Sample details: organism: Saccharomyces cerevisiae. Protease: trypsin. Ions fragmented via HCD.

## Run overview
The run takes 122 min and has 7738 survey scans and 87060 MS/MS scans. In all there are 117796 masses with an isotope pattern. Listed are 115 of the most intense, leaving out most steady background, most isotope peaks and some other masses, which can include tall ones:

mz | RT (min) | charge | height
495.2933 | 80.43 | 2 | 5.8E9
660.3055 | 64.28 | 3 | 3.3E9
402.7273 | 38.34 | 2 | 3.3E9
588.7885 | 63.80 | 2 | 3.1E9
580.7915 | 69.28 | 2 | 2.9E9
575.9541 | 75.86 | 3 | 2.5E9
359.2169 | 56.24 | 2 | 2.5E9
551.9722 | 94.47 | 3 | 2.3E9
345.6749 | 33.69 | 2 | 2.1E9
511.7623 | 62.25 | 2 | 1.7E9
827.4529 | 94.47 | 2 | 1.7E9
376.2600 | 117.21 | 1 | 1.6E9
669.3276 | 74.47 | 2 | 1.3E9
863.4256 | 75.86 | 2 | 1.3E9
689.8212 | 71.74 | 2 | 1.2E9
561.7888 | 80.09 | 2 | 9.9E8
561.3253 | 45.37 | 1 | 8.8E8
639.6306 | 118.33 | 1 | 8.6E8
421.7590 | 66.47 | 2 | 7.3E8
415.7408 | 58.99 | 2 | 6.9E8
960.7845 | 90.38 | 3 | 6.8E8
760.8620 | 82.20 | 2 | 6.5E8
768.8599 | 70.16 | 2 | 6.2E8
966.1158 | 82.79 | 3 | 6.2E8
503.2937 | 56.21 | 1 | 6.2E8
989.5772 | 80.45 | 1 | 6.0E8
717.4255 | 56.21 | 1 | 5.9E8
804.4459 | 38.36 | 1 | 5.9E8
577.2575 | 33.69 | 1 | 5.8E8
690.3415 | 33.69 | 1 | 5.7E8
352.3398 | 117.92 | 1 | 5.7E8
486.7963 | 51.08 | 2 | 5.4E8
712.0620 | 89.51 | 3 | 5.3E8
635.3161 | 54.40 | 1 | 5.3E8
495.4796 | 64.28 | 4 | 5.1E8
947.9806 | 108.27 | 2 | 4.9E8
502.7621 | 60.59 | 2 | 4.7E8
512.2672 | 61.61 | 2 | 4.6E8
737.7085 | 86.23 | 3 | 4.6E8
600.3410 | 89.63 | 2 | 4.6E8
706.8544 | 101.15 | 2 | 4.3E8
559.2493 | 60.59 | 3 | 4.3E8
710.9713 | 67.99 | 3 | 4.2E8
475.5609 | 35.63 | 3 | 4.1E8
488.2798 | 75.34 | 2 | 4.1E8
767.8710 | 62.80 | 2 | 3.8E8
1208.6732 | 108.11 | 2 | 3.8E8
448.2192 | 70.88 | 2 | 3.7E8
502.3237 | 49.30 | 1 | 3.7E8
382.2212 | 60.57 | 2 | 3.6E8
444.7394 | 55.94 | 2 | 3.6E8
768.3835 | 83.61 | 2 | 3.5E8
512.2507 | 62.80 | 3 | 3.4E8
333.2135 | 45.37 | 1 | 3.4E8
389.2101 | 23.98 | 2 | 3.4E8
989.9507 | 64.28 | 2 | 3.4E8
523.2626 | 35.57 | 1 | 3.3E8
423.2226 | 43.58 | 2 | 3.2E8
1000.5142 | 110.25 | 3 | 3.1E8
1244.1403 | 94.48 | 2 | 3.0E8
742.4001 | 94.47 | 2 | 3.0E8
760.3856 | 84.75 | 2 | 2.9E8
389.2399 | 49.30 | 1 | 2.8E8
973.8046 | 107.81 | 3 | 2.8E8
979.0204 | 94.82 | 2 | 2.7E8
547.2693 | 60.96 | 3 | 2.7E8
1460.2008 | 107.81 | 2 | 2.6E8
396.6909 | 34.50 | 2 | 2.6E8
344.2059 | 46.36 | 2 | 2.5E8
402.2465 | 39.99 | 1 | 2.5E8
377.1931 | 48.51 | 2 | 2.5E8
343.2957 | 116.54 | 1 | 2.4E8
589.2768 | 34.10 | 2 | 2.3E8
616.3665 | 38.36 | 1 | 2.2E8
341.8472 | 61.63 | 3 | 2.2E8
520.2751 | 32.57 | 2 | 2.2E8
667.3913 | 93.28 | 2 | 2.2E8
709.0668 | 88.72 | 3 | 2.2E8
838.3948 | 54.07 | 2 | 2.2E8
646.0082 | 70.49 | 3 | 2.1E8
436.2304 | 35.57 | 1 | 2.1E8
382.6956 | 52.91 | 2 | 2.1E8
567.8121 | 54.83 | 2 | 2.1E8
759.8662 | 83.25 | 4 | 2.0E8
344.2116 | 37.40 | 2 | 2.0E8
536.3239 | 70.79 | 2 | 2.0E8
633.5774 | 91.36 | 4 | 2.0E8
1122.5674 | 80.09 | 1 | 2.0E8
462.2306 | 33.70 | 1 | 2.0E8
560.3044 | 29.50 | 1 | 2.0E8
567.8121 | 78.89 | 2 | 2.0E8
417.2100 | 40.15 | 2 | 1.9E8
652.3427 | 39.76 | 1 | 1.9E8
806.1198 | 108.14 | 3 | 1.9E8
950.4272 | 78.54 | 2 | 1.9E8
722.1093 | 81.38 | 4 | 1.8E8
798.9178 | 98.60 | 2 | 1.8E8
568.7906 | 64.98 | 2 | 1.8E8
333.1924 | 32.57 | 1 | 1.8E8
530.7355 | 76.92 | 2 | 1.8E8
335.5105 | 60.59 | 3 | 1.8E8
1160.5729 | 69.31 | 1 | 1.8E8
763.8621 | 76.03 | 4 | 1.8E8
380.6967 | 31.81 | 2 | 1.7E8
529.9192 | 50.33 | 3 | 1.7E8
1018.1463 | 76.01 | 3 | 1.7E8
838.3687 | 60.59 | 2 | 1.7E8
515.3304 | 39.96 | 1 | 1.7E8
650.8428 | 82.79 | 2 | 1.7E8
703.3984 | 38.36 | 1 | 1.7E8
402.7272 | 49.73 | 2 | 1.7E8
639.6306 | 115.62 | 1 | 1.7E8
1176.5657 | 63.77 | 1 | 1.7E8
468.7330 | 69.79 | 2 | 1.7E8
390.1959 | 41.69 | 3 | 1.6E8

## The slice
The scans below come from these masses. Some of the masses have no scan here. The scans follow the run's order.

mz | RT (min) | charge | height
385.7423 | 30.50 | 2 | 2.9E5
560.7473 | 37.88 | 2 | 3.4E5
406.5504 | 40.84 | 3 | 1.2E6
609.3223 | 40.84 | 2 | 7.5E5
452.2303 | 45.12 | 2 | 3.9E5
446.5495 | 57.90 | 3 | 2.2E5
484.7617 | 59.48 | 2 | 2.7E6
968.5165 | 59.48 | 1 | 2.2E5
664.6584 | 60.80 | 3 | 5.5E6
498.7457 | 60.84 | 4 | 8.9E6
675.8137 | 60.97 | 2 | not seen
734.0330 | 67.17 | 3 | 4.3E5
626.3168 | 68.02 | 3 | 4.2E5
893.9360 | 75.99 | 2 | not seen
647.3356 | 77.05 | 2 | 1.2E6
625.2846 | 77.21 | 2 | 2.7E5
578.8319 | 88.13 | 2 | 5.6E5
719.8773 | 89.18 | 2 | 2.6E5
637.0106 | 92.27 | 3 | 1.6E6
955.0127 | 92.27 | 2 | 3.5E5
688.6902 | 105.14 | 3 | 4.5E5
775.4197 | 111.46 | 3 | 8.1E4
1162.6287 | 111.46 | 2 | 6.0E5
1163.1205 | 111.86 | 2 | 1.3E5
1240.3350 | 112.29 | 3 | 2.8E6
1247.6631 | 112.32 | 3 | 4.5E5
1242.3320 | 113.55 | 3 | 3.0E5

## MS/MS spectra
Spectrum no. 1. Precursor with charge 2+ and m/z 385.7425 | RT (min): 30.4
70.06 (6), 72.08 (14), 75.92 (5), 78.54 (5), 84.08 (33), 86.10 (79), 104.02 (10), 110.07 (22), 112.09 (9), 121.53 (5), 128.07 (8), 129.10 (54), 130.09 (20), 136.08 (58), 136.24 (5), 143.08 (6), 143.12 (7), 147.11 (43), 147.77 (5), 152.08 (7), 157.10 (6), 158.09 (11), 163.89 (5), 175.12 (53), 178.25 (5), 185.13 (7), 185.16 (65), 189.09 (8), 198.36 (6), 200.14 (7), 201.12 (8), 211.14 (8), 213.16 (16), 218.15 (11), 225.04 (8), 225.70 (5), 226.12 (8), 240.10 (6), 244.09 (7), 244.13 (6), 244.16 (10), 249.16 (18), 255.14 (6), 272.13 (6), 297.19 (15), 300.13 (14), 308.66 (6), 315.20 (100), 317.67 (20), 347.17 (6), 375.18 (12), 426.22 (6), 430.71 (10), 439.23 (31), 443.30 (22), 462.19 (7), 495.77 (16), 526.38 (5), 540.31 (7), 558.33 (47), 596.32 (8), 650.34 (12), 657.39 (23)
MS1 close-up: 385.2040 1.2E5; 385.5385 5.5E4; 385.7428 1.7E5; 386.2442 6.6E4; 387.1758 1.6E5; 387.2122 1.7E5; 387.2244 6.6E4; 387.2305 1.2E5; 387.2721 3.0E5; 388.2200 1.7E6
Match: LVDKPAK
Assignment confidence: 99%
Peak labels:
147.11	y_1 +K
218.15	y_2 +A
315.20	y_3 +P
443.30	y_4 +K
558.33	y_5 +D
657.39	y_6 +V
213.16	b_2 +LV
129.10	y_1-18
130.09	y_1-17
200.14	y_2-18
201.12	y_2-17
297.19	y_3-18
540.31	y_5-18
185.16	a_2
244.13	DK internal
70.06	imm P
72.08	imm V
84.08	imm K-17
86.10	imm L/I

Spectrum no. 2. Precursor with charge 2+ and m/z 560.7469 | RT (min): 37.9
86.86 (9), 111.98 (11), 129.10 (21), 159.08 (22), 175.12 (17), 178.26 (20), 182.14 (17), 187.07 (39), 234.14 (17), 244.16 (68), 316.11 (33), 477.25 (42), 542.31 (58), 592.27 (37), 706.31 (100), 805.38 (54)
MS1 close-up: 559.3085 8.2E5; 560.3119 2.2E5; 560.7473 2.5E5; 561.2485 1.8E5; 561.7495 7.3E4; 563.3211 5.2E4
Match: DAEVNN[Deamidated]GSSAR
Assignment confidence: 99%
Peak labels:
175.12	y_1 +R
477.25	y_5
592.27	y_6 +N[Deamidated]
706.31	y_7 +N
805.38	y_8 +V
187.07	b_2 +DA
316.11	b_3 +E
159.08	a_2

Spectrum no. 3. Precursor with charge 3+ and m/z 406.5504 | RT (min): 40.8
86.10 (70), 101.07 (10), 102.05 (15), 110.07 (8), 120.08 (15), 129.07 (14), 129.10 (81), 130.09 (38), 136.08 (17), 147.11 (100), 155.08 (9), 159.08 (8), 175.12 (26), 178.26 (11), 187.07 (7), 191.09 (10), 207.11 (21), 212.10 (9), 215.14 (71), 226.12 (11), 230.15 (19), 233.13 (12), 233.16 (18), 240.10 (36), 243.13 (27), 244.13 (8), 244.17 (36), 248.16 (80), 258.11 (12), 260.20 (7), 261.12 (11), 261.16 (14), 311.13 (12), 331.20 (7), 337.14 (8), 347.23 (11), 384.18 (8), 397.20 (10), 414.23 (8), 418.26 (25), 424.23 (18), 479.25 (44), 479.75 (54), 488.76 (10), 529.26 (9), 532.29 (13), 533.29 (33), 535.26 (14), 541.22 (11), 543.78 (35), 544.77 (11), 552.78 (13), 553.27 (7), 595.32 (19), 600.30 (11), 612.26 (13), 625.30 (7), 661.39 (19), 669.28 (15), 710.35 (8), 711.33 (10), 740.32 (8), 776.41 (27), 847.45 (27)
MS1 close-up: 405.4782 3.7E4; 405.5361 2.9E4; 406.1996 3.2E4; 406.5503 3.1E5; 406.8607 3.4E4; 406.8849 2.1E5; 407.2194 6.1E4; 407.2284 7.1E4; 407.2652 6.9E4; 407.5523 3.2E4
Match: LEQADKDAVTK
Assignment confidence: 99%
Peak labels:
147.11	y_1 +K
248.16	y_2 +T
347.23	y_3 +V
418.26	y_4 +A
533.29	y_5 +D
661.39	y_6 +K
331.20	y_6^2
776.41	y_7 +D
847.45	y_8 +A
424.23	y_8^2
552.78	y_10^2 +EQ
243.13	b_2 +LE
129.10	y_1-18
130.09	y_1-17
230.15	y_2-18
479.25	y_9-18^2
479.75	y_9-17^2
543.78	y_10-18^2
215.14	a_2
159.08	AD-28 internal
187.07	AD internal
240.10	EQ-18 internal
244.13	DK internal
258.11	EQ internal
414.23	KDAV internal
86.10	imm L/I
101.07	imm Q
102.05	imm E

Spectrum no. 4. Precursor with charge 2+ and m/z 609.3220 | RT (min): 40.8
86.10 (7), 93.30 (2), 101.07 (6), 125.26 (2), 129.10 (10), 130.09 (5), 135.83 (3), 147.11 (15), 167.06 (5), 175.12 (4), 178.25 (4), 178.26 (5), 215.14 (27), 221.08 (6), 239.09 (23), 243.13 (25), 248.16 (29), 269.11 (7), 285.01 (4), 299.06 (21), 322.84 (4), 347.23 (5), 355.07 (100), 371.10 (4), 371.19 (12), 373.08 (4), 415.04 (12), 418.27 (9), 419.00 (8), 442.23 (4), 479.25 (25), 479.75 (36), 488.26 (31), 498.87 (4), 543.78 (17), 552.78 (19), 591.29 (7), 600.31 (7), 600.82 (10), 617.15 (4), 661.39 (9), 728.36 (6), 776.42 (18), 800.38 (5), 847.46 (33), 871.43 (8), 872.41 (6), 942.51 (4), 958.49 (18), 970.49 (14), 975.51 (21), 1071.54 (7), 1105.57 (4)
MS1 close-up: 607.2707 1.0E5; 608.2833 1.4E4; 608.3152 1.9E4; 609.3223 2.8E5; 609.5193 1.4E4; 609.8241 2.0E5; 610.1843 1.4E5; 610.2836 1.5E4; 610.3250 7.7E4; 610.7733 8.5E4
The same neutral mass as scan 3, in a different charge state and at about the same time. Recurring here: that scan's y_1, y_2, y_3, y_4, y_6, y_7, y_8 and y_10^2.
Match: LEQADKDAVTK
Assignment confidence: 99%
Peak labels:
147.11	y_1 +K
248.16	y_2 +T
347.23	y_3 +V
418.27	y_4 +A
661.39	y_6 +KD
776.42	y_7 +D
847.46	y_8 +A
975.51	y_9 +Q
488.26	y_9^2
552.78	y_10^2 +E
243.13	b_2 +LE
371.19	b_3 +Q
442.23	b_4 +A
800.38	b_7 +DKD
871.43	b_8 +A
970.49	b_9 +V
1071.54	b_10 +T
129.10	y_1-18
130.09	y_1-17
958.49	y_9-17
479.25	y_9-18^2
479.75	y_9-17^2
543.78	y_10-18^2
215.14	a_2
600.31	prec-18^2
600.82	prec-17^2
86.10	imm L/I
101.07	imm Q

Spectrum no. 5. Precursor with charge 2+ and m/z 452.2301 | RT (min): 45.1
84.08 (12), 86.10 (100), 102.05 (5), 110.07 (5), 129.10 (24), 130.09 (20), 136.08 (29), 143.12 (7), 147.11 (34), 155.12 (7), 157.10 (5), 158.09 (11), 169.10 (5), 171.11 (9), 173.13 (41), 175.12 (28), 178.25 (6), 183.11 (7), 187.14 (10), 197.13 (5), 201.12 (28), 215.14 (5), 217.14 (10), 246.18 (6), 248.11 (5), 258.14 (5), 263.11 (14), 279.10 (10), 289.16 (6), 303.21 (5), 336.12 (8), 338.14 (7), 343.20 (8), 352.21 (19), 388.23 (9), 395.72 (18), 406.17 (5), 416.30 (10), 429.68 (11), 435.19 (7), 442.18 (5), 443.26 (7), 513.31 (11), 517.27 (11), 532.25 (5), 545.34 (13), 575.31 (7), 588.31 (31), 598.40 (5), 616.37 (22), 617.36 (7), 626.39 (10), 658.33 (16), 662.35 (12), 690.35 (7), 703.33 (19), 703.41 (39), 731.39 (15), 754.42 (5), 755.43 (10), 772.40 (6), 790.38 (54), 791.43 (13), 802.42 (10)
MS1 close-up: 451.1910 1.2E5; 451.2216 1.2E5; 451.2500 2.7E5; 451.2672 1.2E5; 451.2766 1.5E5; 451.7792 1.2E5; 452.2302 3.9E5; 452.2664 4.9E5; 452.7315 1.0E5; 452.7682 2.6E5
Match: ISDAEVNR
Assignment confidence: 99%
Peak labels:
175.12	y_1 +R
289.16	y_2 +N
388.23	y_3 +V
517.27	y_4 +E
588.31	y_5 +A
703.33	y_6 +D
790.38	y_7 +S
201.12	b_2 +IS
158.09	y_1-17
183.11	b_2-18
173.13	a_2
86.10	imm L/I
102.05	imm E

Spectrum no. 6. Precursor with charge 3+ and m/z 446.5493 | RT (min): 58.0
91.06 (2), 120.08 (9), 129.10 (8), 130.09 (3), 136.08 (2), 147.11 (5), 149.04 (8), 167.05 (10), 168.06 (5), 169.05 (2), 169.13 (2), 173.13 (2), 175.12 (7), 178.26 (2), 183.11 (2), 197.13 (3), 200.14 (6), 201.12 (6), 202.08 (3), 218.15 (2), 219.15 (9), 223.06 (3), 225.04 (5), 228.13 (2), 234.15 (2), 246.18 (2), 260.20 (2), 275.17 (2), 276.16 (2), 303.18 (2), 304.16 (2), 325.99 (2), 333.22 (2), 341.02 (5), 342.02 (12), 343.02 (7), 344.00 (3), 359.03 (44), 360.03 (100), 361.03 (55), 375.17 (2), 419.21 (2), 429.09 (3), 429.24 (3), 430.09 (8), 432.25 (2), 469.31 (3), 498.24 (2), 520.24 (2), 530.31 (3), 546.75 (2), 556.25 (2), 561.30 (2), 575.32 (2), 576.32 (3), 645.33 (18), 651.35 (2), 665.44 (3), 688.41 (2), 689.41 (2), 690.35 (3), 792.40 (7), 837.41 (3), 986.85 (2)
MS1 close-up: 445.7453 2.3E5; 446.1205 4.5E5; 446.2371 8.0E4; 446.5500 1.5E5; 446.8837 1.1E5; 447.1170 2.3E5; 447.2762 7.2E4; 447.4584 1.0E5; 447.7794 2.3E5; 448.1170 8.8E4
Match: NIDGTFEEKER
Assignment confidence: 90%
Peak labels:
175.12	y_1 +R
304.16	y_2 +E
432.25	y_3 +K
561.30	y_4 +E
690.35	y_5 +E
837.41	y_6 +F
419.21	y_6^2
498.24	y_8^2 +GT
228.13	b_2 +NI
546.75	y_9-18^2
200.14	a_2
120.08	imm F

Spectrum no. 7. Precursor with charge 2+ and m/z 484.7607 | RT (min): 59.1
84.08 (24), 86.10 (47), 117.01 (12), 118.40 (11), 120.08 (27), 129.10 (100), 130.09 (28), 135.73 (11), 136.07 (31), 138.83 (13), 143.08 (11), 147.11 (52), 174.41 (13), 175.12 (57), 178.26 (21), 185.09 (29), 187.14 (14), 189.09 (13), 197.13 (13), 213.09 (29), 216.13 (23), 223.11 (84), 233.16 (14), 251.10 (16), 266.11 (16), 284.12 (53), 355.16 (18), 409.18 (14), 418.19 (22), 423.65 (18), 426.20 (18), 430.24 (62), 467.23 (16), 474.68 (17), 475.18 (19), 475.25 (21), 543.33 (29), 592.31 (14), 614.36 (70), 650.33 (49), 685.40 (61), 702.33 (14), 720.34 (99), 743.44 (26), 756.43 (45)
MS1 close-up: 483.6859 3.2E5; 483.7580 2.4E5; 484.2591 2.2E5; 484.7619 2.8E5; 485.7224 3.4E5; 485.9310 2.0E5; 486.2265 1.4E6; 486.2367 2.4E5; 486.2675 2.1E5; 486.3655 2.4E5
Match: DPAAAIPSAR
Assignment confidence: 99%
Peak labels:
175.12	y_1 +R
430.24	y_4 +PSA
543.33	y_5 +I
614.36	y_6 +A
685.40	y_7 +A
756.43	y_8 +A
213.09	b_2 +DP
284.12	b_3 +A
355.16	b_4 +A
426.20	b_5 +A
266.11	b_3-18
185.09	a_2
86.10	imm L/I

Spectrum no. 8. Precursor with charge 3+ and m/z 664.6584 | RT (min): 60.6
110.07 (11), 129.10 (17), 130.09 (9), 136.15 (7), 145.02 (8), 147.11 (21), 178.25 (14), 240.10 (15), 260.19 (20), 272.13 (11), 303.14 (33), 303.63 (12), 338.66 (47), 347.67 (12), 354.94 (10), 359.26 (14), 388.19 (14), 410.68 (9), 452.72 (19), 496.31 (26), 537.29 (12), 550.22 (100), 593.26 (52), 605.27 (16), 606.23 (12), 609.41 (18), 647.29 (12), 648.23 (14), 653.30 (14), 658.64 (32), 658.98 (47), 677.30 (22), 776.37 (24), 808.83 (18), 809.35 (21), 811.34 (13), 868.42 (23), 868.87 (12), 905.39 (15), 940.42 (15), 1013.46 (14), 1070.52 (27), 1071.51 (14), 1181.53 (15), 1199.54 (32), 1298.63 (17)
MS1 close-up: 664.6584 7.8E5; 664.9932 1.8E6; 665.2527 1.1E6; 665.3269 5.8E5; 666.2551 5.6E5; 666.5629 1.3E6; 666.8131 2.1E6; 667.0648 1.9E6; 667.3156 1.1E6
Match: QQTQHAVEGDC[+71.0371]DIHVLK
Assignment confidence: 90%
Peak labels:
147.11	y_1 +K
260.19	y_2 +L
359.26	y_3 +V
496.31	y_4 +H
609.41	y_5 +I
1070.52	y_9
1199.54	y_10 +E
1298.63	y_11 +V
868.42	y_15^2
347.67	b_6^2
129.10	y_1-18
130.09	y_1-17
1181.53	y_10-18
240.10	b_2-17
605.27	b_5-18
303.14	b_5-18^2
303.63	b_5-17^2
677.30	b_6-17
338.66	b_6-18^2
776.37	b_7-17
388.19	b_7-18^2
452.72	b_8-18^2
808.83	b_14-17^2
658.64	prec-18^3
658.98	prec-17^3
110.07	imm H

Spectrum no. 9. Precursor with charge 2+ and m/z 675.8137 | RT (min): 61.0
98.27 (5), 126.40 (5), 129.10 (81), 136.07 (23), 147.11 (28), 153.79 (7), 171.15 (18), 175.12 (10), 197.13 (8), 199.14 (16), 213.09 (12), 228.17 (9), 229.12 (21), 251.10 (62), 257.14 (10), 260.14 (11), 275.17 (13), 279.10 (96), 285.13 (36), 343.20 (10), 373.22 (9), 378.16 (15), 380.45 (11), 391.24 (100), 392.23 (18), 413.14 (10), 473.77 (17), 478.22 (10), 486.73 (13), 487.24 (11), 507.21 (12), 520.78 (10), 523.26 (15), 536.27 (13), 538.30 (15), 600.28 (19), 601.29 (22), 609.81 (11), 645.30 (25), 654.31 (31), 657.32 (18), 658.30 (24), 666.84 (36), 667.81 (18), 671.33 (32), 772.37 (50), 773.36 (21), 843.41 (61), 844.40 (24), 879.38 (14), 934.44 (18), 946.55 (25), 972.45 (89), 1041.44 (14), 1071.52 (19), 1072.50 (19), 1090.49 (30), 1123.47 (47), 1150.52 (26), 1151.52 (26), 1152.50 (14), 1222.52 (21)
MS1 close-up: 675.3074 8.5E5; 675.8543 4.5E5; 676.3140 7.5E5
Match: KVDEYDQYYK
Assignment confidence: 90%
Peak labels:
147.11	y_1 +K
601.29	y_4 +QYY
879.38	y_6 +YD
1222.52	y_9 +VDE
228.17	b_2 +KV
343.20	b_3 +D
1041.44	b_8
129.10	y_1-18
136.07	imm Y

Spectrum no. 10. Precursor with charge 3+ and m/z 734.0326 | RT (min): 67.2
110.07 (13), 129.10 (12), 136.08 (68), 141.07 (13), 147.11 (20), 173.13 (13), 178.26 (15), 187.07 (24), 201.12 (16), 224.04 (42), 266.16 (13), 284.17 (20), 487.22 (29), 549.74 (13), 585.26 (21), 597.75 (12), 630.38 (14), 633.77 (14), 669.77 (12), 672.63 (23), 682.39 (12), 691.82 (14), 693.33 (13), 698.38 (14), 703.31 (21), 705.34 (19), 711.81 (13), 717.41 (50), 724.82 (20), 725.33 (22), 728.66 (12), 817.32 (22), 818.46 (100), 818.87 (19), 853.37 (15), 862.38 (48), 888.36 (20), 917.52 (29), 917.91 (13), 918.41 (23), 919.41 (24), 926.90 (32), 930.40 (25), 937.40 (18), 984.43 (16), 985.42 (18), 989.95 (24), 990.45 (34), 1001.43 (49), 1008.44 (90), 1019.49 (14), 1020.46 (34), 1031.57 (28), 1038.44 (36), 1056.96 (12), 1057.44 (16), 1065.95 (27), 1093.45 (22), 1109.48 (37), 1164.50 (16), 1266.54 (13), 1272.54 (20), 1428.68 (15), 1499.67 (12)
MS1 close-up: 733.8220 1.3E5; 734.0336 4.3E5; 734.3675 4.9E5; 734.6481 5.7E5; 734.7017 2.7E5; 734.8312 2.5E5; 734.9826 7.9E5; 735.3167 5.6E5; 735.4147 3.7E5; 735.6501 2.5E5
Match: ISESTHNTNNANVTSADALIK
Assignment confidence: 90%
Peak labels:
147.11	y_1 +K
630.38	y_6
717.41	y_7 +S
818.46	y_8 +T
917.52	y_9 +V
1031.57	y_10 +N
201.12	b_2 +IS
984.43	b_9
549.74	b_10^2 +N
585.26	b_11^2 +A
691.82	b_13^2 +NV
129.10	y_1-18
853.37	b_8-17
1266.54	b_12-17
633.77	b_12-17^2
173.13	a_2
110.07	imm H

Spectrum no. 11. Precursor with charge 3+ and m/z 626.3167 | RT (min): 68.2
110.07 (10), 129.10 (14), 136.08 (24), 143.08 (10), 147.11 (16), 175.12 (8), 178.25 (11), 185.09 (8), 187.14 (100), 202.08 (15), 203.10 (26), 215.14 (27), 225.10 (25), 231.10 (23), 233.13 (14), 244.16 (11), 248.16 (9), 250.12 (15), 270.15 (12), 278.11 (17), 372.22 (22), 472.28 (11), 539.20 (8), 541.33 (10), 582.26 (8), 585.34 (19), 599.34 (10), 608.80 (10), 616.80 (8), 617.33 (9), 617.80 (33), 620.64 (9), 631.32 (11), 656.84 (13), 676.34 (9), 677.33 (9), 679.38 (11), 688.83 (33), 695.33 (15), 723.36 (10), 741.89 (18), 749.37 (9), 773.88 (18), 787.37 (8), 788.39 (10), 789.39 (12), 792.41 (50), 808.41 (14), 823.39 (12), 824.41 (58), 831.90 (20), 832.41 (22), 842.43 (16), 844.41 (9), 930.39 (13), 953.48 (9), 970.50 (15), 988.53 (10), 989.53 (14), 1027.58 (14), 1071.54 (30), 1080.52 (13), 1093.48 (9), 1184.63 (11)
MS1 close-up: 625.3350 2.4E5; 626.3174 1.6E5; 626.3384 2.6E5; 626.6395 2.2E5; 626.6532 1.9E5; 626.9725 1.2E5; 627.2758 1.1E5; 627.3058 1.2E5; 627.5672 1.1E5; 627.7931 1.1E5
Match: TLSNYNLTQNEHLTTK
Assignment confidence: 99%
Peak labels:
147.11	y_1 +K
248.16	y_2 +T
599.34	y_5 +HLT
842.43	y_7 +NE
970.50	y_8 +Q
1071.54	y_9 +T
1184.63	y_10 +L
788.39	y_13^2 +NYN
831.90	y_14^2 +S
215.14	b_2 +TL
129.10	y_1-18
953.48	y_8-17
823.39	y_14-17^2
187.14	a_2
620.64	prec-17^3
110.07	imm H
136.08	imm Y
832.41	y_14^2 M+1

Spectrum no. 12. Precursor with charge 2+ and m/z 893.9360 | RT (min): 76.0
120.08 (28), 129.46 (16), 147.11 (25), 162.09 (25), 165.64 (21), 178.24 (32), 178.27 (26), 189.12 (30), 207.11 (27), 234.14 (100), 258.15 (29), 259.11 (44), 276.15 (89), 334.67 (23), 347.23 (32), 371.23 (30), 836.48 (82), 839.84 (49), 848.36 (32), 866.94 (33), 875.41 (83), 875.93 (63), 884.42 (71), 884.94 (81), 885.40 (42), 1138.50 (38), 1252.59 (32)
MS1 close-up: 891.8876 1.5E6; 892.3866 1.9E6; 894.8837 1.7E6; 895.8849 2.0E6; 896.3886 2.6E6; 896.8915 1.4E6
Match: not identified

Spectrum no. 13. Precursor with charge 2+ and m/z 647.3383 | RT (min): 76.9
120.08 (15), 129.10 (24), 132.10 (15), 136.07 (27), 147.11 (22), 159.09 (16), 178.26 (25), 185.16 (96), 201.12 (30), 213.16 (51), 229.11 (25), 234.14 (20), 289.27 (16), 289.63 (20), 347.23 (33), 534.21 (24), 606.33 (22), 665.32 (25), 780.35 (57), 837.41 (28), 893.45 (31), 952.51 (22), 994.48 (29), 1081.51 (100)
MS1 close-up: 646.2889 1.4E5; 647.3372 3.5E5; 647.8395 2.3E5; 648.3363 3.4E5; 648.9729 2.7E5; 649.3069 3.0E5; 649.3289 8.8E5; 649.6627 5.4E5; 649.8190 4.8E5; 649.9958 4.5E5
Match: LVSTIDANFADK
Assignment confidence: 99%
Peak labels:
147.11	y_1 +K
665.32	y_6
780.35	y_7 +D
994.48	y_9 +TI
1081.51	y_10 +S
213.16	b_2 +LV
129.10	y_1-18
185.16	a_2
120.08	imm F

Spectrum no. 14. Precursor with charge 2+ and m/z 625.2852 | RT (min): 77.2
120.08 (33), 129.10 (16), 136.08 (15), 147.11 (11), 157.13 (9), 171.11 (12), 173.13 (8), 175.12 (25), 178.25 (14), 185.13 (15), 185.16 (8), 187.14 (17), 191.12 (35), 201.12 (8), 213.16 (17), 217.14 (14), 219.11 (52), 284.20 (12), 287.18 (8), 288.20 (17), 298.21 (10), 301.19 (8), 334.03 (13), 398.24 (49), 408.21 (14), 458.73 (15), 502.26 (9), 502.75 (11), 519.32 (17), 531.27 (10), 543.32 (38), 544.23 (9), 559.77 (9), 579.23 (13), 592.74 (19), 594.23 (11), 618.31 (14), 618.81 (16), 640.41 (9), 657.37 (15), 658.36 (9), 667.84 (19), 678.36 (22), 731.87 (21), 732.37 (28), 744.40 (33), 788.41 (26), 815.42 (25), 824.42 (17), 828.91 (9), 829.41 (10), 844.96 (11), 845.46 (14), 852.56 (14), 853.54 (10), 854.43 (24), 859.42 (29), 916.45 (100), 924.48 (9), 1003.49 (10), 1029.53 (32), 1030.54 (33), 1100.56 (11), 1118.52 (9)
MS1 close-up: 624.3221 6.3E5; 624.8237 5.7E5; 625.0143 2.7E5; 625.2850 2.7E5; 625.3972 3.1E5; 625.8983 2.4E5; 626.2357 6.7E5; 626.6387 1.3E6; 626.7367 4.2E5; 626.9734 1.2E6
Match: MDSTHFNEIR
Assignment confidence: 99%
Peak labels:
175.12	y_1 +R
288.20	y_2 +I
678.36	y_5 +FNE
815.42	y_6 +H
408.21	y_6^2
916.45	y_7 +T
458.73	y_7^2
1003.49	y_8 +S
502.26	y_8^2
1118.52	y_9 +D
559.77	y_9^2
120.08	imm F

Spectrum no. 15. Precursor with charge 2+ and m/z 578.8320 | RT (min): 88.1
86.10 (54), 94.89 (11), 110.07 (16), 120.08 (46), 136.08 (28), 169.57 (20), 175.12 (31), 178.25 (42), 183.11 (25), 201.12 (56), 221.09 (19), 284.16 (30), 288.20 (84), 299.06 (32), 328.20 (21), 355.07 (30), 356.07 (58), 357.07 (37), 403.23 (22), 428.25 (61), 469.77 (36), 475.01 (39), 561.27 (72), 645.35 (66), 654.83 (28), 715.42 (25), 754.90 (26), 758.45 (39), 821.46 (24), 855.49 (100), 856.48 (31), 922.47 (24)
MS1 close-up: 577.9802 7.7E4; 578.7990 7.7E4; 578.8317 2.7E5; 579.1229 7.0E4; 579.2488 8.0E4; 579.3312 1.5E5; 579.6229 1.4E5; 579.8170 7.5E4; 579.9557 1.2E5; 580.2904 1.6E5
Match: LSTPIEIDIR
Assignment confidence: 99%
Peak labels:
175.12	y_1 +R
288.20	y_2 +I
403.23	y_3 +D
645.35	y_5 +EI
758.45	y_6 +I
855.49	y_7 +P
428.25	y_7^2
201.12	b_2 +LS
469.77	y_8-18^2
183.11	b_2-18
284.16	b_3-18
86.10	imm L/I

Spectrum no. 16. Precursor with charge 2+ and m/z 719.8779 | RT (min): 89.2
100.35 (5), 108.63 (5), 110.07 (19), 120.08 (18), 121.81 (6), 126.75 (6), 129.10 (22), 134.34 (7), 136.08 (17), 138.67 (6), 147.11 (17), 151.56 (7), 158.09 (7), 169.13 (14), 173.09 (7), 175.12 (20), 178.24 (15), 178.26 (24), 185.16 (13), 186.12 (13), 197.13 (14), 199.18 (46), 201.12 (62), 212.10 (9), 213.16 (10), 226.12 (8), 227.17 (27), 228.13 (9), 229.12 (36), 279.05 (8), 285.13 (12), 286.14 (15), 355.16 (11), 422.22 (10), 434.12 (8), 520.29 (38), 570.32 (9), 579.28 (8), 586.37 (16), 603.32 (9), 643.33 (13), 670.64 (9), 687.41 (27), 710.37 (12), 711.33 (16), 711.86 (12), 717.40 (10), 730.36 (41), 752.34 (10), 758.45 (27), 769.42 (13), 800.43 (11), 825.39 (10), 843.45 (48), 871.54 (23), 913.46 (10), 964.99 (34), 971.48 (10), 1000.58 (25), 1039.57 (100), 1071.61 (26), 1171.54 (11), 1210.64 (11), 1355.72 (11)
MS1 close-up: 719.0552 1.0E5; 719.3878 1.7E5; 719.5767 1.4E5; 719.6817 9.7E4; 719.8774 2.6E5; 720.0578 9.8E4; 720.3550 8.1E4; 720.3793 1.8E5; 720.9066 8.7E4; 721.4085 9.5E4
Match: DLGNPVLSMHSIR
Assignment confidence: 99%
Peak labels:
175.12	y_1 +R
643.33	y_5
730.36	y_6 +S
843.45	y_7 +L
422.22	y_7^2
1039.57	y_9 +PV
520.29	y_9^2
1210.64	y_11 +GN
229.12	b_2 +DL
286.14	b_3 +G
579.28	b_6-17
201.12	a_2
110.07	imm H

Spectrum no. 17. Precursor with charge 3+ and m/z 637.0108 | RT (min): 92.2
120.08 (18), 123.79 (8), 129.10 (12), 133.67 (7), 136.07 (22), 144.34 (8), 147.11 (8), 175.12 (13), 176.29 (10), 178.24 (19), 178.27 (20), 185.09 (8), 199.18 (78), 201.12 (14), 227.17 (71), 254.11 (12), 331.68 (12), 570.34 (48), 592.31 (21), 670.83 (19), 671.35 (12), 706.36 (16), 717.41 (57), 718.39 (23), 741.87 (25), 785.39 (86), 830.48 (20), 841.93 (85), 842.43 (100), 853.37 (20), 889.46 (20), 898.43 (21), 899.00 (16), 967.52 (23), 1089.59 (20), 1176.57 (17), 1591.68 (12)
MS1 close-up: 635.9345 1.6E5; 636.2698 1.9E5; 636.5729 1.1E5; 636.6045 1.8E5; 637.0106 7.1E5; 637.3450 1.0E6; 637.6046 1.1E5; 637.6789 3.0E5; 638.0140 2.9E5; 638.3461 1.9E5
Match: ILISAAEEDHIFPANLR
Assignment confidence: 99%
Peak labels:
175.12	y_1 +R
570.34	y_5
717.41	y_6 +F
830.48	y_7 +I
670.83	y_11^2
706.36	y_12^2 +A
741.87	y_13^2 +A
785.39	y_14^2 +S
841.93	y_15^2 +I
227.17	b_2 +IL
889.46	y_16-18^2
199.18	a_2
201.12	IS internal
120.08	imm F
842.43	y_15^2 M+1

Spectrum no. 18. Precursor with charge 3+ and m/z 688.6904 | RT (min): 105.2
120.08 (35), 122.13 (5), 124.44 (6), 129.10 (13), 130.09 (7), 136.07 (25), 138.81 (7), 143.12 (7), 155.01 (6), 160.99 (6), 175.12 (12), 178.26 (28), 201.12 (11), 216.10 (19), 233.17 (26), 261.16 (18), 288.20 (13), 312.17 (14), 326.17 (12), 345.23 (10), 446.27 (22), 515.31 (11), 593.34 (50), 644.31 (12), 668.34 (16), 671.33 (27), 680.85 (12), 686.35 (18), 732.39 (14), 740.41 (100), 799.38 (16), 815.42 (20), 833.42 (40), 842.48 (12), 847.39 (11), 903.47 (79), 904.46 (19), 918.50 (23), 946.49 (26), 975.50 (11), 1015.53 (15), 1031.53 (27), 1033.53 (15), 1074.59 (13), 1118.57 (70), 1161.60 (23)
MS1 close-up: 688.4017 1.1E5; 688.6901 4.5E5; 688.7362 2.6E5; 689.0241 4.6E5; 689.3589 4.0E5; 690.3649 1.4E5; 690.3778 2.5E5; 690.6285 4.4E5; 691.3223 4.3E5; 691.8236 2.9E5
Match: EVSRDVFLSQYFFTGLR
Assignment confidence: 99%
Peak labels:
175.12	y_1 +R
288.20	y_2 +L
345.23	y_3 +G
446.27	y_4 +T
593.34	y_5 +F
740.41	y_6 +F
903.47	y_7 +Y
1031.53	y_8 +Q
1118.57	y_9 +S
686.35	b_6
833.42	b_7 +F
946.49	b_8 +L
1033.53	b_9 +S
1161.60	b_10 +Q
680.85	y_11-18^2
668.34	b_6-18
815.42	b_7-18
1015.53	b_9-18
201.12	a_2
216.10	SQ internal
233.17	FL-28 internal
261.16	FL internal
120.08	imm F
136.07	imm Y

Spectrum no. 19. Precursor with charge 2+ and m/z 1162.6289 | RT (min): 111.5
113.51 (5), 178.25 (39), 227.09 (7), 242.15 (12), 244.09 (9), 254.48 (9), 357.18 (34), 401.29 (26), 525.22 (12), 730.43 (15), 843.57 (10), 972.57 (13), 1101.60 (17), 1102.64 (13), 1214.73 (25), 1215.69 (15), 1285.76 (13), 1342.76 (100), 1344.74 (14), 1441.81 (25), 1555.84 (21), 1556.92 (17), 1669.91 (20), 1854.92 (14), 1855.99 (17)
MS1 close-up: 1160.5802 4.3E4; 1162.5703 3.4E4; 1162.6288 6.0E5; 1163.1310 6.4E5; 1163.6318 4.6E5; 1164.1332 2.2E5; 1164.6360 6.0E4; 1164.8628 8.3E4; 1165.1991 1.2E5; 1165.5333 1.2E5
Match: IQDINANNVGALEELTLDILR
Assignment confidence: 99%
Peak labels:
401.29	y_3 +ILR
730.43	y_6 +TLD
972.57	y_8 +EL
1101.60	y_9 +E
1285.76	y_11 +AL
1342.76	y_12 +G
1441.81	y_13 +V
1669.91	y_15 +NN
242.15	b_2 +IQ
357.18	b_3 +D
244.09	QD internal

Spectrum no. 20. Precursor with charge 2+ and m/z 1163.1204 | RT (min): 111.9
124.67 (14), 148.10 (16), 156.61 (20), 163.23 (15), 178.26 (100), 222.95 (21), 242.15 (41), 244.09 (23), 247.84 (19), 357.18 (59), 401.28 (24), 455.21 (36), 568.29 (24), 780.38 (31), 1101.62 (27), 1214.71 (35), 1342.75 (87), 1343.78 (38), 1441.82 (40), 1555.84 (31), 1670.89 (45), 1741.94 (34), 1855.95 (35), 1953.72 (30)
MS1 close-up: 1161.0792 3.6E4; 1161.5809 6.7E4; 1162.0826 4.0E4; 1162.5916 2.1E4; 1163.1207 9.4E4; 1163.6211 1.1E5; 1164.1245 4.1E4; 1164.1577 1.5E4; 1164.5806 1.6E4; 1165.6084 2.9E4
Against scan 19, this peptide measures about 0.98 Da heavier. The peaks in common include scan 19's b_2, b_3, y_3, y_9, y_12 and y_13. Moved by the same mass: that scan's y_15 to 1670.89.
Match: IQDINAN[Deamidated]NVGALEELTLDILR
Assignment confidence: 75%
Close rivals: IQDINANN[Deamidated]VGALEELTLDILR (25%)
The peaks do not settle the modification site.
Peak labels for the leading candidate:
401.28	y_3 +ILR
1101.62	y_9
1214.71	y_10 +L
1342.75	y_12 +GA
1441.82	y_13 +V
1555.84	y_14 +N
1670.89	y_15 +N[Deamidated]
1741.94	y_16 +A
1855.95	y_17 +N
242.15	b_2 +IQ
357.18	b_3 +D
244.09	QD internal

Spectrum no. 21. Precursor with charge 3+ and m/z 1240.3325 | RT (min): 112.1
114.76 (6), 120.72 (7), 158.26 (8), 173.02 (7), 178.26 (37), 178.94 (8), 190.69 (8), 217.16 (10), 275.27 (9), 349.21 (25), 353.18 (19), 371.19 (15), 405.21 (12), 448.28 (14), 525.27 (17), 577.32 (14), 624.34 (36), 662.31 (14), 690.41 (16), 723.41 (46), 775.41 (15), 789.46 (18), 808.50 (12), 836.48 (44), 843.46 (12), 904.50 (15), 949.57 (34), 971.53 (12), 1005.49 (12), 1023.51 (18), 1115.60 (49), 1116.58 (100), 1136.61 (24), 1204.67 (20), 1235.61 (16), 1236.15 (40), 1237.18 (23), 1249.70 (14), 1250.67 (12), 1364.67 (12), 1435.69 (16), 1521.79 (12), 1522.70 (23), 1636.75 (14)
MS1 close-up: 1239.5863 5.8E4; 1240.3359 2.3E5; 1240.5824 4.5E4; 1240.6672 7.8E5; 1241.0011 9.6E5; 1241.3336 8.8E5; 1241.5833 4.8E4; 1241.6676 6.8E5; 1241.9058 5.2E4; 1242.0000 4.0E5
Match: EQIYQIFTLLPPTTQVVLLSATM[Oxidation]PNDVLEVTTK
Assignment confidence: 90%
Peak labels:
349.21	y_3 +TTK
448.28	y_4 +V
577.32	y_5 +E
690.41	y_6 +L
789.46	y_7 +V
904.50	y_8 +D
1115.60	y_10 +PN
371.19	b_3 +EQI
662.31	b_5 +YQ
775.41	b_6 +I
1023.51	b_8 +FT
1136.61	b_9 +L
1249.70	b_10 +L
353.18	b_3-18
1005.49	b_8-18
525.27	PPTTQ internal

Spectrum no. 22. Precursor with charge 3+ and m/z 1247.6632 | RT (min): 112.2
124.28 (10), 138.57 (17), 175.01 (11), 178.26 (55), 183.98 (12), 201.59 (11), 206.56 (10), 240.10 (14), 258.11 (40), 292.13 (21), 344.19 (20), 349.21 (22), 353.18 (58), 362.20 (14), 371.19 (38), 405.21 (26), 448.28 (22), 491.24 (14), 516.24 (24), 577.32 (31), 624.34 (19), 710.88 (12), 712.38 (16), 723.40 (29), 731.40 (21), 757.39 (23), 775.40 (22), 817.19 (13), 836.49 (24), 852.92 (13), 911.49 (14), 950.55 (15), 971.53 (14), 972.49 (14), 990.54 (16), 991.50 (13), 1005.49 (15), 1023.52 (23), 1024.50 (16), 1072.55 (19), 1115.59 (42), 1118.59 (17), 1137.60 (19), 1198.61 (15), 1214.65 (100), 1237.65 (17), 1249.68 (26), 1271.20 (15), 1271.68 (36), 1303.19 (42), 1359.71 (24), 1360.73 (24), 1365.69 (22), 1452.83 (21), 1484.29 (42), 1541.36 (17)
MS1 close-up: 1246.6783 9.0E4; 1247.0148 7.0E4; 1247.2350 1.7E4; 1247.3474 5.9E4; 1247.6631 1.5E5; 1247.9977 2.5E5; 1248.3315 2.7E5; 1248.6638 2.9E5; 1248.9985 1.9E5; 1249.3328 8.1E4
Match: EQIYQIFTLLPPTTQVVLLSATM[Oxidation]PNDVLEVTTK with a sodium ion in place of a proton (+21.982 Da); the site is not settled
Assignment confidence: 40%
Peak labels:
349.21	y_3 +TTK
448.28	y_4 +V
577.32	y_5 +E
1303.19	y_24^2
258.11	b_2 +EQ
371.19	b_3 +I
775.40	b_6 +YQI
1023.52	b_8 +FT
1249.68	b_10 +LL
1237.65	y_23-18^2
1271.20	y_24-64^2
240.10	b_2-18
353.18	b_3-18
516.24	b_4-18
757.39	b_6-18
1005.49	b_8-18
1118.59	b_9-18
405.21	QIY internal
624.34	PPTTQV internal

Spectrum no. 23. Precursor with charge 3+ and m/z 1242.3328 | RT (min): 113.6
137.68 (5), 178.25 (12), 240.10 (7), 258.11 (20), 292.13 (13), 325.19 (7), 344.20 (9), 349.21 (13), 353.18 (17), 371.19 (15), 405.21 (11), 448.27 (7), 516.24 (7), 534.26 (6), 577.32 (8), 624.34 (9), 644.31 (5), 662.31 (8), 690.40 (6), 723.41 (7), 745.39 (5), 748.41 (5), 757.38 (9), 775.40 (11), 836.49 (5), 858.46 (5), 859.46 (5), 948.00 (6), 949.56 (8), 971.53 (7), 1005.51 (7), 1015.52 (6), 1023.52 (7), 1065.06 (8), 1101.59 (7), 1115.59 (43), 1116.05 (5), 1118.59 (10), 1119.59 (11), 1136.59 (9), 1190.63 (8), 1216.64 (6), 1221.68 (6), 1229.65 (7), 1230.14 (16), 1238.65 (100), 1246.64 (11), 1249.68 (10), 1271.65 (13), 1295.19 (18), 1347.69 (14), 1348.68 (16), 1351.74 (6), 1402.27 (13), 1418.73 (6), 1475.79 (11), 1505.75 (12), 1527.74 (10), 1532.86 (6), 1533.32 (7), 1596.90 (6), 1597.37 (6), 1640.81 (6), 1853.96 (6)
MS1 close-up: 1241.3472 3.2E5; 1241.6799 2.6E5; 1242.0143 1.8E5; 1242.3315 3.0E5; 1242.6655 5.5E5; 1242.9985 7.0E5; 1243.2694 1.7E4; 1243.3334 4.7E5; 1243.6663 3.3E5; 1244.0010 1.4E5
Match: no peptide assigned

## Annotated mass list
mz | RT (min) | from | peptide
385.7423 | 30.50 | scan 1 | LVDKPAK
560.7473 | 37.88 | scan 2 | DAEVNN[Deamidated]GSSAR
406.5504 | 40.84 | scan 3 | LEQADKDAVTK
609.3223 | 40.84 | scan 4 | LEQADKDAVTK
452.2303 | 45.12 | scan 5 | ISDAEVNR
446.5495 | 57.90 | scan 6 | NIDGTFEEKER
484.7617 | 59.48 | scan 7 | DPAAAIPSAR
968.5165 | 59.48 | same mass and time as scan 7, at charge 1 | DPAAAIPSAR
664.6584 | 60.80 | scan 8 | QQTQHAVEGDC[+71.0371]DIHVLK
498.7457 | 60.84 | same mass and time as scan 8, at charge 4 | QQTQHAVEGDC[+71.0371]DIHVLK
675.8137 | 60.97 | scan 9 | KVDEYDQYYK
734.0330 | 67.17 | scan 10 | ISESTHNTNNANVTSADALIK
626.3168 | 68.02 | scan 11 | TLSNYNLTQNEHLTTK
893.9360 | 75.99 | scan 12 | no label
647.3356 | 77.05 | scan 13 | LVSTIDANFADK
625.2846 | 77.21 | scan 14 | MDSTHFNEIR
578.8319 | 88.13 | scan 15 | LSTPIEIDIR
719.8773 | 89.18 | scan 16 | DLGNPVLSMHSIR
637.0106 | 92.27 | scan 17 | ILISAAEEDHIFPANLR
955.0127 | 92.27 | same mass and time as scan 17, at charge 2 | ILISAAEEDHIFPANLR
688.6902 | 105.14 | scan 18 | EVSRDVFLSQYFFTGLR
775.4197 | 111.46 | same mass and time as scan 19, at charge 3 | IQDINANNVGALEELTLDILR
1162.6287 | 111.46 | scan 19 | IQDINANNVGALEELTLDILR
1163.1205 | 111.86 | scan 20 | IQDINAN[Deamidated]NVGALEELTLDILR (site uncertain)
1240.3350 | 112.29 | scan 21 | EQIYQIFTLLPPTTQVVLLSATM[Oxidation]PNDVLEVTTK
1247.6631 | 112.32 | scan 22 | EQIYQIFTLLPPTTQVVLLSATM[Oxidation]PNDVLEVTTK, carrying a sodium ion in place of a proton (+21.982 Da) at an undetermined site (only a guess)
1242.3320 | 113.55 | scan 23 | no label